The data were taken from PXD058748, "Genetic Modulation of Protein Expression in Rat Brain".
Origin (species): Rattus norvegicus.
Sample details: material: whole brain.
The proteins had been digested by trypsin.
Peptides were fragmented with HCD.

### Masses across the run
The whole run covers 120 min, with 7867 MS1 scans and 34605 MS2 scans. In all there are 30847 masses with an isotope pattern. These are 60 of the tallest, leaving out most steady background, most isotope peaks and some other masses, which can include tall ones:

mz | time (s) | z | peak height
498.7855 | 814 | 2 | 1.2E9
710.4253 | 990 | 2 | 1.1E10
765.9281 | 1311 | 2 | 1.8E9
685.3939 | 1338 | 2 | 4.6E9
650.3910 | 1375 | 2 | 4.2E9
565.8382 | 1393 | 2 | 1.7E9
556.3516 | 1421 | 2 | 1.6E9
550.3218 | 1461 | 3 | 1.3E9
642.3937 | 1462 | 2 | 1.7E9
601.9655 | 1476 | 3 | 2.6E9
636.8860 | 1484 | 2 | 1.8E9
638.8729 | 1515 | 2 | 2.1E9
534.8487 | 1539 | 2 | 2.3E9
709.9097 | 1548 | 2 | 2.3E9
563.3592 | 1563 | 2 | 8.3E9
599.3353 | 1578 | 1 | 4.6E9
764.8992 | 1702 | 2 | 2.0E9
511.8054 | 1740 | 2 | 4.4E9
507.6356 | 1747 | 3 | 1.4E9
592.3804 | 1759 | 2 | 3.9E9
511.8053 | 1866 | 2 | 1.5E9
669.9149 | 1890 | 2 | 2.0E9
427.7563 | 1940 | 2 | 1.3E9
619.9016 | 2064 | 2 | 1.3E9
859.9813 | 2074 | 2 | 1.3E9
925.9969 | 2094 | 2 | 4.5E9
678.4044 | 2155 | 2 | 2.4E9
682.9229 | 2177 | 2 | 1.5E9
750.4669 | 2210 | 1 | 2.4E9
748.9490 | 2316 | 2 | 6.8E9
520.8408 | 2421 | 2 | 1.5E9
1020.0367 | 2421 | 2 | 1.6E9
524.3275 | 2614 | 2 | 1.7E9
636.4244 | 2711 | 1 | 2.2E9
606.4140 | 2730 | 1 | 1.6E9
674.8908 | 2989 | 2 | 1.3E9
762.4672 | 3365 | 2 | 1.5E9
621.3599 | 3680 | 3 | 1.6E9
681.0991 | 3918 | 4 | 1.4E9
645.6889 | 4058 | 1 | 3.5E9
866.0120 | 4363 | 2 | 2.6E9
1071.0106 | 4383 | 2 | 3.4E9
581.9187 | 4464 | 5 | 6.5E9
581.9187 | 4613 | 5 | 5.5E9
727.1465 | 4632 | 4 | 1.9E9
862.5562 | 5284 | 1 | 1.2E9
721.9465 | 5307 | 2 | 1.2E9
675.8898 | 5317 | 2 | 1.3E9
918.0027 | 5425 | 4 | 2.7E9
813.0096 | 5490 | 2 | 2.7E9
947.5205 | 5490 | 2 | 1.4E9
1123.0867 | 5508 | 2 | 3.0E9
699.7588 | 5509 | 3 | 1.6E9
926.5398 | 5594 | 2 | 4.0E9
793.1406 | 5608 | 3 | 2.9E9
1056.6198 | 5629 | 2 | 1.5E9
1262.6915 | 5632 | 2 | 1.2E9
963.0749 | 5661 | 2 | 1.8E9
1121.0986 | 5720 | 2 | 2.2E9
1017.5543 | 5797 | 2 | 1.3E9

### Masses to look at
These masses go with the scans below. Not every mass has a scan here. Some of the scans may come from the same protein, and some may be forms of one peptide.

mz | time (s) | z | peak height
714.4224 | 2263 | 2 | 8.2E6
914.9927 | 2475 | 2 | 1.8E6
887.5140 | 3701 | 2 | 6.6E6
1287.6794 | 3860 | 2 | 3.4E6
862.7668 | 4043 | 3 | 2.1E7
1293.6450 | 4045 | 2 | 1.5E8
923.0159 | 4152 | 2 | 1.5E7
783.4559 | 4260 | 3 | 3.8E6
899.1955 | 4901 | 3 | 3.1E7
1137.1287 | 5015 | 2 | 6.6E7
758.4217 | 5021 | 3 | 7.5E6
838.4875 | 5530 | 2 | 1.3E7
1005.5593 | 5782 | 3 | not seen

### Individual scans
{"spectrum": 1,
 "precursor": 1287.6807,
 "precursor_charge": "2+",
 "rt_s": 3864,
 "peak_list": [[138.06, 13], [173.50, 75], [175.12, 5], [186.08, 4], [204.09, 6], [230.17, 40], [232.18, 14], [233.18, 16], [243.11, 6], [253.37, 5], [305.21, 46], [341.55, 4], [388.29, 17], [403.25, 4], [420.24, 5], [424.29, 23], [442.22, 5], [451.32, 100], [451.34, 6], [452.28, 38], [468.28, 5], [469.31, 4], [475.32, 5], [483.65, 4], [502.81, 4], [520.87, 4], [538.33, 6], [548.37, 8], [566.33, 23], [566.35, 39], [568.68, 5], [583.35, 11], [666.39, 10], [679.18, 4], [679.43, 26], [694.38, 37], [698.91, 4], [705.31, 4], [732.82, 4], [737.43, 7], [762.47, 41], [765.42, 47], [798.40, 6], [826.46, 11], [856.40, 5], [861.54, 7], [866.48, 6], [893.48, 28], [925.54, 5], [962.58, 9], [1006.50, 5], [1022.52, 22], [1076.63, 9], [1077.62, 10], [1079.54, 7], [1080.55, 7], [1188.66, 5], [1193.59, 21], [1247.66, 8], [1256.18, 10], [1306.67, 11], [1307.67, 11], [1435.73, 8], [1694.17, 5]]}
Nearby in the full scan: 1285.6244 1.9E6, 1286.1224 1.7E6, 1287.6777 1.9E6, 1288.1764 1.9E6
What it could be:
#1 [+304.2071]-FNQAQEGNIQNTVM[+15.9949]LDK[+304.2071] (high, 99%)
Matched peaks: y1+ at 451.32, y2+ at 566.35, y3+ at 679.43, y4+ at 826.46, y5+ at 925.54, b1+ at 452.28, b2+ at 566.33, b3+ at 694.38, b4+ at 765.42, b5+ at 893.48, b6+ at 1022.52, b7+ at 1079.54, b8+ at 1193.59, b9+ at 1306.67, y4-CH4SO+ at 762.47, y5-CH4SO+ at 861.54, y6-CH4SO+ at 962.58, y7-CH4SO+ at 1076.63, a1+ at 424.29, a2+ at 538.33, a3+ at 666.39, a4+ at 737.43, int NQ at 243.11, tag ion at 305.21, y7-CH4SO+ isotope at 1077.62, b7+ isotope at 1080.55, b9+ isotope at 1307.67

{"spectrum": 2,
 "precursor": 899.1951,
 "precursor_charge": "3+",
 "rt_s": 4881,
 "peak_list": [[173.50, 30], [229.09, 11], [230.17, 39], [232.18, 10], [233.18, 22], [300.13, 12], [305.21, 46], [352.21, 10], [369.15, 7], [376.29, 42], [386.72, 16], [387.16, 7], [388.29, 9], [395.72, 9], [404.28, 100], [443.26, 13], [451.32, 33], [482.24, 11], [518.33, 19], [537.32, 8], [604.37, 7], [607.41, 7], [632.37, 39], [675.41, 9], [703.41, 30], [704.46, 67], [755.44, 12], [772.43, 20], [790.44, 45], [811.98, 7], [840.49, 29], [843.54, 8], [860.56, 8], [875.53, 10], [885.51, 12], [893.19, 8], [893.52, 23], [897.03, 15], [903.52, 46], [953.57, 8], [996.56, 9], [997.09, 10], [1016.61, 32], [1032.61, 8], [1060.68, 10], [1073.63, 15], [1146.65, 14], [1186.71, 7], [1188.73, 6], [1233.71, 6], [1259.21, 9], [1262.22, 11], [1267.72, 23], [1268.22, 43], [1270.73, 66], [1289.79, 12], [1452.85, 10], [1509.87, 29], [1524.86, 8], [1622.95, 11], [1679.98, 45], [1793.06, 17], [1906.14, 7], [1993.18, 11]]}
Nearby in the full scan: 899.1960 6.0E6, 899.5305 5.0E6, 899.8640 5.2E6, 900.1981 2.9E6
What it could be:
#1 [+304.2071]-VNNASLIGLGYTQSLRPGVK[+304.2071] (high, 99%)
Matched peaks: y1+ at 451.32, y3+ at 607.41, y4+ at 704.46, y5+ at 860.56, y7+ at 1060.68, y8+ at 1188.73, y9+ at 1289.79, y10+ at 1452.85, y11+ at 1509.87, y11++ at 755.44, y12+ at 1622.95, y12++ at 811.98, y13+ at 1679.98, y13++ at 840.49, y14+ at 1793.06, y14++ at 897.03, y15+ at 1906.14, y15++ at 953.57, y16+ at 1993.18, y16++ at 997.09, y17++ at 1032.61, y19++ at 1146.65, b1+ at 404.28, b2+ at 518.33, b3+ at 632.37, b4+ at 703.41, b5+ at 790.44, b6+ at 903.52, b7+ at 1016.61, b8+ at 1073.63, b9+ at 1186.71, b16++ at 996.56, y5-NH3+ at 843.54, b5-H2O+ at 772.43, b6-H2O+ at 885.51, a1+ at 376.29, a3+ at 604.37, a4+ at 675.41, a6+ at 875.53, precursor-H2O+++ at 893.19, precursor-NH3+++ at 893.52, int NN at 229.09, int NNA at 300.13, int NNAS at 387.16, tag ion at 305.21

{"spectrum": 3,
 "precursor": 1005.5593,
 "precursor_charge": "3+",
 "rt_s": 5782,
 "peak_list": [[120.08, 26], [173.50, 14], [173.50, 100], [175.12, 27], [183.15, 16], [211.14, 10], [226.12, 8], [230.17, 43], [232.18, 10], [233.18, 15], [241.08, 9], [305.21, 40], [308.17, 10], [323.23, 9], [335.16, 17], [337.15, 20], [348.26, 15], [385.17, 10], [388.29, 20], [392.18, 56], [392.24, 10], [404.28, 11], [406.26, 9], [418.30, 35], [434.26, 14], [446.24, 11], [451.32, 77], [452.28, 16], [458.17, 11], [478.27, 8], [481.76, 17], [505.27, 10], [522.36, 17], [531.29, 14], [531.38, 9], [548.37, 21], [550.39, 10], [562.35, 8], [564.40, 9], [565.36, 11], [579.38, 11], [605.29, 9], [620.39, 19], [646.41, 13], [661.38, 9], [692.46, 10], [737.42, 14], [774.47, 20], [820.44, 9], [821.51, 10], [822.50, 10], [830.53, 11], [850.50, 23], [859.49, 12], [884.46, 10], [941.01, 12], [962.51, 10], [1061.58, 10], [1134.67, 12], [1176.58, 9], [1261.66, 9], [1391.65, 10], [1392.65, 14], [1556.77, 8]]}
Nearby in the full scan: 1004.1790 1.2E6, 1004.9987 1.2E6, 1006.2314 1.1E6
What it could be:
#1 [+304.2071]-EADSIAAVAELQQHIAELEIQK[+304.2071] (high, 99%)
Matched peaks: y1+ at 451.32, y2+ at 579.38, y3+ at 692.46, y4+ at 821.51, y7+ at 1134.67, b1+ at 434.26, b5+ at 820.44, b7+ at 962.51, b8+ at 1061.58, b10+ at 1261.66, b14++ at 884.46, b15++ at 941.01, y2-NH3+ at 562.35, a1+ at 406.26, tag ion at 305.21

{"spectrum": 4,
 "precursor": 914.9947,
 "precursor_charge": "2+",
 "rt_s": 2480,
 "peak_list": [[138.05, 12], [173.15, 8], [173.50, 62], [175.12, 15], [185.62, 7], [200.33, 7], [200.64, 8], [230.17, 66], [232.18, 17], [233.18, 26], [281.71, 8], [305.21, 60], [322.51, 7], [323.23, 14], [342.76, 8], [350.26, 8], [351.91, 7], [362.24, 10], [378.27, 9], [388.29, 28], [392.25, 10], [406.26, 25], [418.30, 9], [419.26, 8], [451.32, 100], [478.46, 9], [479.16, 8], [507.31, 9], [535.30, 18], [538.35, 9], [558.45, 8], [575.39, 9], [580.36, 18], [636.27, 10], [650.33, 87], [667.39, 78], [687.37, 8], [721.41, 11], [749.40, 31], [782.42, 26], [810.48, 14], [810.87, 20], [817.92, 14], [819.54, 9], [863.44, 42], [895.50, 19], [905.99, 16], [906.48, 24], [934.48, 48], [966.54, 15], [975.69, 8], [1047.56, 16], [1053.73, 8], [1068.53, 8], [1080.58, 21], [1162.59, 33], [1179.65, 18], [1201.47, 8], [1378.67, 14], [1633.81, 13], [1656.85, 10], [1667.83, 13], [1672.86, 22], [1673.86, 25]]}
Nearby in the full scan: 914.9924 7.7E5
What it could be:
#1 [+304.2071]-TEDVNALDSEK[+304.2071] (high, 99%)
Matched peaks: y1+ at 451.32, y2+ at 580.36, y3+ at 667.39, y4+ at 782.42, y5+ at 895.50, y6+ at 966.54, y7+ at 1080.58, y8+ at 1179.65, b1+ at 406.26, b2+ at 535.30, b3+ at 650.33, b4+ at 749.40, b5+ at 863.44, b6+ at 934.48, b7+ at 1047.56, b8+ at 1162.59, b10+ at 1378.67, a1+ at 378.27, a2+ at 507.31, a4+ at 721.41, precursor-H2O++ at 905.99, precursor-NH3++ at 906.48, tag ion at 305.21

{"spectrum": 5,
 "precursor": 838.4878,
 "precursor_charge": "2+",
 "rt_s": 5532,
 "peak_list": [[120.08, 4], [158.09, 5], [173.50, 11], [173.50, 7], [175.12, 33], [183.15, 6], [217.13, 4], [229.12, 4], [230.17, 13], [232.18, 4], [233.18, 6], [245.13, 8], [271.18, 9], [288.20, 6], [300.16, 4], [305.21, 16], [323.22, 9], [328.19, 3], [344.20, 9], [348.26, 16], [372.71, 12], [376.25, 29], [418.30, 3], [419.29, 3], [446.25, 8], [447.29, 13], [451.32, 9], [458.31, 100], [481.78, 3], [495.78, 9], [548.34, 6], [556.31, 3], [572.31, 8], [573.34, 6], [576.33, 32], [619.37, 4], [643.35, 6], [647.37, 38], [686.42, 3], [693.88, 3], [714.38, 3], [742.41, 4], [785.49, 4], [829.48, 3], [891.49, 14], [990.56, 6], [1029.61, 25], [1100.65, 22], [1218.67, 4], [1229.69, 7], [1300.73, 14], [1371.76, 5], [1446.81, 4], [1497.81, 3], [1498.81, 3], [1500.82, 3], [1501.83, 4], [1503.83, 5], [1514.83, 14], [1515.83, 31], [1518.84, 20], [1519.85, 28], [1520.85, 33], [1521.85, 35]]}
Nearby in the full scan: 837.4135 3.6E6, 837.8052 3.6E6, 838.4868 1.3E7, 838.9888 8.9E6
What it could be:
#1 [+304.2071]-AAEAPFVIDAVIR (high, 99%)
Matched peaks: y1+ at 175.12, y2+ at 288.20, y4+ at 458.31, y5+ at 573.34, y6+ at 686.42, y7+ at 785.49, y9+ at 1029.61, y10+ at 1100.65, y11+ at 1229.69, y12+ at 1300.73, b1+ at 376.25, b2+ at 447.29, b3+ at 576.33, b4+ at 647.37, b6+ at 891.49, b7+ at 990.56, b9+ at 1218.67, y1-NH3+ at 158.09, y2-NH3+ at 271.18, y5-NH3+ at 556.31, a1+ at 348.26, a2+ at 419.29, a3+ at 548.34, a4+ at 619.37, precursor-H2O++ at 829.48, int PF-CO at 217.13, int ID at 229.12, int PF at 245.13, int IDA at 300.16, int VID at 328.19, int PFV at 344.20, int PFVID at 572.31, int PFVIDA at 643.35, Imm-F at 120.08, tag ion at 305.21

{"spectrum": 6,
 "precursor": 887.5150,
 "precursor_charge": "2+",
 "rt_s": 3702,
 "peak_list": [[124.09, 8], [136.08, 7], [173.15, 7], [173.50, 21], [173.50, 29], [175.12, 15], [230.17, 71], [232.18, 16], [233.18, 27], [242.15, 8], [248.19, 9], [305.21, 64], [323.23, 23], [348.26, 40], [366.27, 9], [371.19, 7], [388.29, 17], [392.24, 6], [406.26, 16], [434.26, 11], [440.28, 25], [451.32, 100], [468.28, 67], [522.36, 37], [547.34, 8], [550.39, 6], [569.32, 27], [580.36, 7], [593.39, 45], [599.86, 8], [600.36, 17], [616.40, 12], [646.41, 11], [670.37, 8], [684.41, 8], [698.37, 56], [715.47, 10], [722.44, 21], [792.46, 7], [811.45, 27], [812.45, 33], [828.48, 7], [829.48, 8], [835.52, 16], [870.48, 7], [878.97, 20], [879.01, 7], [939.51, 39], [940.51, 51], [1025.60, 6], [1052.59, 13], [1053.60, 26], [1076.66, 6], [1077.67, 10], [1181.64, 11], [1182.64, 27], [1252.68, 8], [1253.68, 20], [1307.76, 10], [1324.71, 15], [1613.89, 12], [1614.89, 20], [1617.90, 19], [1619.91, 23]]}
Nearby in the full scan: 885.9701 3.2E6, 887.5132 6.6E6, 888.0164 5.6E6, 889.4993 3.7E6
What it could be:
#1 [+304.2071]-YTELQLEAAK[+304.2071] (high, 99%)
Matched peaks: y1+ at 451.32, y2+ at 522.36, y3+ at 593.39, y4+ at 722.44, y5+ at 835.52, y7+ at 1076.66, b1+ at 468.28, b2+ at 569.32, b3+ at 698.37, b4+ at 811.45, b5+ at 939.51, b6+ at 1052.59, b7+ at 1181.64, b8+ at 1252.68, a1+ at 440.28, a3+ at 670.37, int ELQ at 371.19, Imm-Y at 136.08, tag ion at 305.21

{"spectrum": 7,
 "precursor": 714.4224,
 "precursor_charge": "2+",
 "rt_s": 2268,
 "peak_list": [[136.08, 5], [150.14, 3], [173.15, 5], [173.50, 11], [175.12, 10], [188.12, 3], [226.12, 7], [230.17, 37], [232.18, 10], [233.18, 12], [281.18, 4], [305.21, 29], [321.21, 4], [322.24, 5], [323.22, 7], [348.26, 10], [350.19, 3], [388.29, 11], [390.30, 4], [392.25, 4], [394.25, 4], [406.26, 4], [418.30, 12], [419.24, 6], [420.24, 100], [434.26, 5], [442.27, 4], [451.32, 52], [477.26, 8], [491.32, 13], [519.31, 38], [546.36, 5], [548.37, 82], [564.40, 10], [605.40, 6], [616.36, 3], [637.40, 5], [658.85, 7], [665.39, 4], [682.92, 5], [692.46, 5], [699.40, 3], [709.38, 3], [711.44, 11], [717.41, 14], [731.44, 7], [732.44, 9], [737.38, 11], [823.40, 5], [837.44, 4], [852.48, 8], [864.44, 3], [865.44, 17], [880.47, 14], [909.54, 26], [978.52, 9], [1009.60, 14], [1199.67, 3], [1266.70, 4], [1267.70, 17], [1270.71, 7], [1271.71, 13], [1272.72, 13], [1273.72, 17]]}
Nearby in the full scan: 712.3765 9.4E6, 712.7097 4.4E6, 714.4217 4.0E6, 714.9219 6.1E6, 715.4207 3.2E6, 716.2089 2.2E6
What it could be:
#1 [+304.2071]-DVPTYPK[+304.2071] (fairly high, 95%)
Matched peaks: y1+ at 451.32, y2+ at 548.37, y3+ at 711.44, y5+ at 909.54, b1+ at 420.24, b2+ at 519.31, b3+ at 616.36, b4+ at 717.41, b5+ at 880.47, b4-H2O+ at 699.40, a1+ at 392.25, a2+ at 491.32, a5+ at 852.48, Imm-Y at 136.08, tag ion at 305.21

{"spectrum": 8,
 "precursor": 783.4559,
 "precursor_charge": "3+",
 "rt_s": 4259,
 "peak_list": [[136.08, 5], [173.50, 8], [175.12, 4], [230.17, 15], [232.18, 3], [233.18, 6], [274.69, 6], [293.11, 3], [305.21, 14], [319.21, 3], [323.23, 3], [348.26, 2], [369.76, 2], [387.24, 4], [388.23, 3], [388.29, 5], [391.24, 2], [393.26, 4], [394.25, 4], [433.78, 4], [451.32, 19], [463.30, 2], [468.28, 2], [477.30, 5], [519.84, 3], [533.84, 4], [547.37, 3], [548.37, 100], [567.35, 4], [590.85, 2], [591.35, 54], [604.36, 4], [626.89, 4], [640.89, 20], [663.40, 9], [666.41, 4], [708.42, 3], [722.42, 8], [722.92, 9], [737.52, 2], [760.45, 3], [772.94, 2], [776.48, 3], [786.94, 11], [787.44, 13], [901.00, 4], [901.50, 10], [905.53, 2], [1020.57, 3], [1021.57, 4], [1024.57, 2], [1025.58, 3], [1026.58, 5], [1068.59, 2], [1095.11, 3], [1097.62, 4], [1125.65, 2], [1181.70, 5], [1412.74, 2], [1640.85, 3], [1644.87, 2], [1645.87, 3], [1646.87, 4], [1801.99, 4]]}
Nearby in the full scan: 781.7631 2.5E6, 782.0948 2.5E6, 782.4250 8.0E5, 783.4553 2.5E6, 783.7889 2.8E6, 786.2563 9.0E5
What it could be:
#1 [+304.2071]-K[+304.2071]ESLDVYELDPK[+304.2071] (high, 99%)
Matched peaks: y1+ at 451.32, y2+ at 548.37, y2++ at 274.69, y3+ at 663.40, y4+ at 776.48, y5+ at 905.53, y6+ at 1068.59, b1+ at 737.52, b2++ at 433.78, b3++ at 477.30, b4++ at 533.84, b5+ at 1181.70, b5++ at 591.35, b6++ at 640.89, b7++ at 722.42, b8++ at 786.94, b10++ at 901.00, int YE at 293.11, Imm-Y at 136.08, tag ion at 305.21, b7++ isotope at 722.92, b8++ isotope at 787.44

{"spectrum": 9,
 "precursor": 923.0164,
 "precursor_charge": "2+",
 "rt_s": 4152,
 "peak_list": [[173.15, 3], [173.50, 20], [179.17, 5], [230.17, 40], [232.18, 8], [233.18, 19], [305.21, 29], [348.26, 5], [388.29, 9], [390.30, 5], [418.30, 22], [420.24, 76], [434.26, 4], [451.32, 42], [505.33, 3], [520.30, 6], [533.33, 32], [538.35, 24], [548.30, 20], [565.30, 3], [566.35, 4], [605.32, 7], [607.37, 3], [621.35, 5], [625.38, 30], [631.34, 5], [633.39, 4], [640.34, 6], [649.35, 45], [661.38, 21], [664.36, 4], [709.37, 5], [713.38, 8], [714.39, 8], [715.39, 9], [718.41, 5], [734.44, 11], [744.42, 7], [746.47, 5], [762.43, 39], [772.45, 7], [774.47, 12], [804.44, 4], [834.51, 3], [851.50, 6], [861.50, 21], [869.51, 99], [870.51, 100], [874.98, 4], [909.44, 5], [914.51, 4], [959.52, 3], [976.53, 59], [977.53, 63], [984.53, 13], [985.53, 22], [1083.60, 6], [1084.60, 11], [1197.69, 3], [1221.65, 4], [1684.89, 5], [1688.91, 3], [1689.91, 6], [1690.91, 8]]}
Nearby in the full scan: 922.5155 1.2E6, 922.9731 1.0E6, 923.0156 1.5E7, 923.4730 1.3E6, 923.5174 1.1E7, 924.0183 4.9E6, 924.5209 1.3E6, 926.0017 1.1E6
What it could be:
#1 [+304.2071]-DQTIVDPFSSK[+304.2071] (high, 99%)
Matched peaks: y1+ at 451.32, y2+ at 538.35, y3+ at 625.38, y4+ at 772.45, y5+ at 869.51, y6+ at 984.53, y7+ at 1083.60, b1+ at 420.24, b2+ at 548.30, b3+ at 649.35, b4+ at 762.43, b5+ at 861.50, b6+ at 976.53, y3-H2O+ at 607.37, y5-H2O+ at 851.50, b3-H2O+ at 631.34, b4-H2O+ at 744.42, a2+ at 520.30, a3+ at 621.35, a4+ at 734.44, tag ion at 305.21, y5+ isotope at 870.51, b6+ isotope at 977.53

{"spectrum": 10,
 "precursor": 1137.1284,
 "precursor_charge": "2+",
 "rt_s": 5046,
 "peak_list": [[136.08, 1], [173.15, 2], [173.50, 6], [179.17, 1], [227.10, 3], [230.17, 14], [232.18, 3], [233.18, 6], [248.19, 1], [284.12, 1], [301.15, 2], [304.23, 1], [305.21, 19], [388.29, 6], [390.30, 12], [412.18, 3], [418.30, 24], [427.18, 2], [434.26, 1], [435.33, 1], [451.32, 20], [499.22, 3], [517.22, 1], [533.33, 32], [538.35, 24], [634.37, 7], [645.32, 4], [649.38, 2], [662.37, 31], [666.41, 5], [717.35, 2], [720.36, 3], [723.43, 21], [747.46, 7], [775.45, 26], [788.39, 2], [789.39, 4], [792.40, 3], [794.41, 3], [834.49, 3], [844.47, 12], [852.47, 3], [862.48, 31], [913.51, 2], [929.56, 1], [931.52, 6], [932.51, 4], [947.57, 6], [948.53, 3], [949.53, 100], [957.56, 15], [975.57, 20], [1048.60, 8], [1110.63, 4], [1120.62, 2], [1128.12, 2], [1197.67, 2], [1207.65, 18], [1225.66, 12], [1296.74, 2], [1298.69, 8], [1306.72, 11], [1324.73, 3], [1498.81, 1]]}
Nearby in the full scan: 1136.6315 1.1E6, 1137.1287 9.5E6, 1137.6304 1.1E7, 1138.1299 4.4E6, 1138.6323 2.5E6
What it could be:
#1 [+304.2071]-IDELSLYSVPEGQSK[+304.2071] (high, 99%)
Matched peaks: y1+ at 451.32, y2+ at 538.35, y3+ at 666.41, y4+ at 723.43, y5+ at 852.47, y6+ at 949.53, y7+ at 1048.60, y9+ at 1298.69, y11+ at 1498.81, b1+ at 418.30, b2+ at 533.33, b3+ at 662.37, b4+ at 775.45, b5+ at 862.48, b6+ at 975.57, b8+ at 1225.66, b9+ at 1324.73, y3-NH3+ at 649.38, y6-H2O+ at 931.52, y6-NH3+ at 932.51, b5-H2O+ at 844.47, b6-H2O+ at 957.56, b7-H2O+ at 1120.62, b8-H2O+ at 1207.65, b9-H2O+ at 1306.72, a1+ at 390.30, a3+ at 634.37, a4+ at 747.46, a5+ at 834.49, a6+ at 947.57, a8+ at 1197.67, a9+ at 1296.74, precursor-H2O++ at 1128.12, int PE at 227.10, int PEG at 284.12, int PEGQ at 412.18, int PEGQS at 499.22, Imm-Y at 136.08, tag ion at 305.21

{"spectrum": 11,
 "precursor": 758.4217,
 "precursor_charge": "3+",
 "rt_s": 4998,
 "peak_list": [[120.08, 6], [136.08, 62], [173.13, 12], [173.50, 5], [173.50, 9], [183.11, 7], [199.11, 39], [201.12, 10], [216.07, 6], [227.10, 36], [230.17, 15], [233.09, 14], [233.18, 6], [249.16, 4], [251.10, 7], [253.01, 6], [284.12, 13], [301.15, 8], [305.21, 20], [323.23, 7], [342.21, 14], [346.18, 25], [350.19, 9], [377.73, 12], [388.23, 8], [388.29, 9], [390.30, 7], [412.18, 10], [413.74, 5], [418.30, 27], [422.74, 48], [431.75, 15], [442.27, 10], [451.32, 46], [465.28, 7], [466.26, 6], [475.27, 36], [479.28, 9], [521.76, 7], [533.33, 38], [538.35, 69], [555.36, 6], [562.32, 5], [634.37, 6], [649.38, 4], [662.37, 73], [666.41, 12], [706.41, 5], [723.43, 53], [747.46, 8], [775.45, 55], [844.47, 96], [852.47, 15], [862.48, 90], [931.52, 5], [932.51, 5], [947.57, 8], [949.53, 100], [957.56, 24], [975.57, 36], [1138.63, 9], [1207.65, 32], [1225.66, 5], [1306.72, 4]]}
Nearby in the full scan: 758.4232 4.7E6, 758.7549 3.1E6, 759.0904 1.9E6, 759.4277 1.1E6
The same neutral mass as scan 10, in a different charge state. Recurring here: scan 10's b6+, b8+, y1+, y2+, y3+, y4+, y5+ and y6+.
What it could be:
#1 [+304.2071]-IDELSLYSVPEGQSK[+304.2071] (high, 99%)
Matched peaks: y1+ at 451.32, y2+ at 538.35, y3+ at 666.41, y4+ at 723.43, y5+ at 852.47, y6+ at 949.53, y6++ at 475.27, b1+ at 418.30, b2+ at 533.33, b3+ at 662.37, b4+ at 775.45, b5+ at 862.48, b6+ at 975.57, b7+ at 1138.63, b8+ at 1225.66, y3-NH3+ at 649.38, y4-NH3+ at 706.41, y6-H2O+ at 931.52, y6-H2O++ at 466.26, b5-H2O+ at 844.47, b6-H2O+ at 957.56, b8-H2O+ at 1207.65, b9-H2O+ at 1306.72, a1+ at 390.30, a3+ at 634.37, a4+ at 747.46, a6+ at 947.57, int LS-CO at 173.13, int LS-H2O at 183.11, int PE-CO at 199.11, int LS at 201.12, int PE at 227.10, int YS-H2O at 233.09, int YS at 251.10, int PEG at 284.12, int PEGQ at 412.18, Imm-Y at 136.08, tag ion at 305.21

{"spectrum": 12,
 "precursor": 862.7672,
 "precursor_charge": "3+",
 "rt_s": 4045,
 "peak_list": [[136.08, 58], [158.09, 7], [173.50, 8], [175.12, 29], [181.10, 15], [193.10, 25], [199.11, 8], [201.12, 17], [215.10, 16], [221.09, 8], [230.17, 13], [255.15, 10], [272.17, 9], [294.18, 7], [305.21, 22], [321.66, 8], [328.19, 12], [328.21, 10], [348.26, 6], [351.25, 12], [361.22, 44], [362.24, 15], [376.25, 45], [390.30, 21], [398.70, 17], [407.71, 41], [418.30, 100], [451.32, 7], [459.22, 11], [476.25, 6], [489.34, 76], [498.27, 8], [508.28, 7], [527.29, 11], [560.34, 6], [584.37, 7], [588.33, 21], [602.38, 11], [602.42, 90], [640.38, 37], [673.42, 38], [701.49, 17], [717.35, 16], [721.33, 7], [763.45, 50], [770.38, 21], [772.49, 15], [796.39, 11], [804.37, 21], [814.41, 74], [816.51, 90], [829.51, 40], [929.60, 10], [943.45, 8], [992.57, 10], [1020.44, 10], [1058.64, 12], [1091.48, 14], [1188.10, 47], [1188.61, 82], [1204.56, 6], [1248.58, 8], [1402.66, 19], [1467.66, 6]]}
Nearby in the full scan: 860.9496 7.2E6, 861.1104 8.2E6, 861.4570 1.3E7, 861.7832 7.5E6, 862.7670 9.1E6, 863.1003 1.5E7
What it could be:
#1 [+304.2071]-IPSAVGYQPTLATDM[+15.9949]GTMQER (fairly high, 85%)
#2 [+304.2071]-IPSAVGYQPTLATDMGTM[+15.9949]QER (very low, 5%)
The doubt is over which residue is modified.
Matched peaks under the best match: y1+ at 175.12, y6+ at 721.33, b1+ at 418.30, b3+ at 602.38, b4+ at 673.42, b5+ at 772.49, b6+ at 829.51, b7+ at 992.57, y1-NH3+ at 158.09, y7-CH4SO+ at 804.37, y9-CH4SO+ at 1020.44, y10-CH4SO+ at 1091.48, y11-CH4SO+ at 1204.56, y13-CH4SO+ at 1402.66, b3-H2O+ at 584.37, a1+ at 390.30, Imm-Y at 136.08, tag ion at 305.21

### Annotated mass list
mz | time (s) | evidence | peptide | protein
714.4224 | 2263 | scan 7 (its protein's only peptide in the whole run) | [+304.2071]-DVPTYPK[+304.2071] | Pde9a (rests on one peptide)
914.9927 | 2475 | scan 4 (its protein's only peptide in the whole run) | [+304.2071]-TEDVNALDSEK[+304.2071] | Uncharacterized protein RGD1561893_predicted (A6IP01) (rests on one peptide)
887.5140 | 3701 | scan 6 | [+304.2071]-YTELQLEAAK[+304.2071] | Rbm26
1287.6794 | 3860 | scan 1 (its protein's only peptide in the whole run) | [+304.2071]-FNQAQEGNIQNTVM[+15.9949]LDK[+304.2071] | Stat1 (rests on one peptide)
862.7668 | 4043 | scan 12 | [+304.2071]-IPSAVGYQPTLATDM[+15.9949]GTMQER (site uncertain) | Atp5f1b
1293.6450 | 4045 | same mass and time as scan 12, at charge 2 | [+304.2071]-IPSAVGYQPTLATDM[+15.9949]GTMQER (site uncertain) | Atp5f1b
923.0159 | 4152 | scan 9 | [+304.2071]-DQTIVDPFSSK[+304.2071] | Smc3
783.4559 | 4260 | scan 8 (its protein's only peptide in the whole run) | [+304.2071]-K[+304.2071]ESLDVYELDPK[+304.2071] | Asah1 (rests on one peptide)
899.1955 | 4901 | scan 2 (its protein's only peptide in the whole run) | [+304.2071]-VNNASLIGLGYTQSLRPGVK[+304.2071] | Vdac3 (rests on one peptide)
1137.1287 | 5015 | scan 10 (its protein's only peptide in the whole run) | [+304.2071]-IDELSLYSVPEGQSK[+304.2071] | Apoo (rests on one peptide)
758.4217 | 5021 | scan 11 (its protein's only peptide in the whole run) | [+304.2071]-IDELSLYSVPEGQSK[+304.2071] | Apoo (rests on one peptide)
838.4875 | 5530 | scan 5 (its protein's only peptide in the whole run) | [+304.2071]-AAEAPFVIDAVIR | Tmem231 (rests on one peptide)
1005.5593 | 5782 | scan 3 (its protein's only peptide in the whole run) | [+304.2071]-EADSIAAVAELQQHIAELEIQK[+304.2071] | Evi5 (rests on one peptide)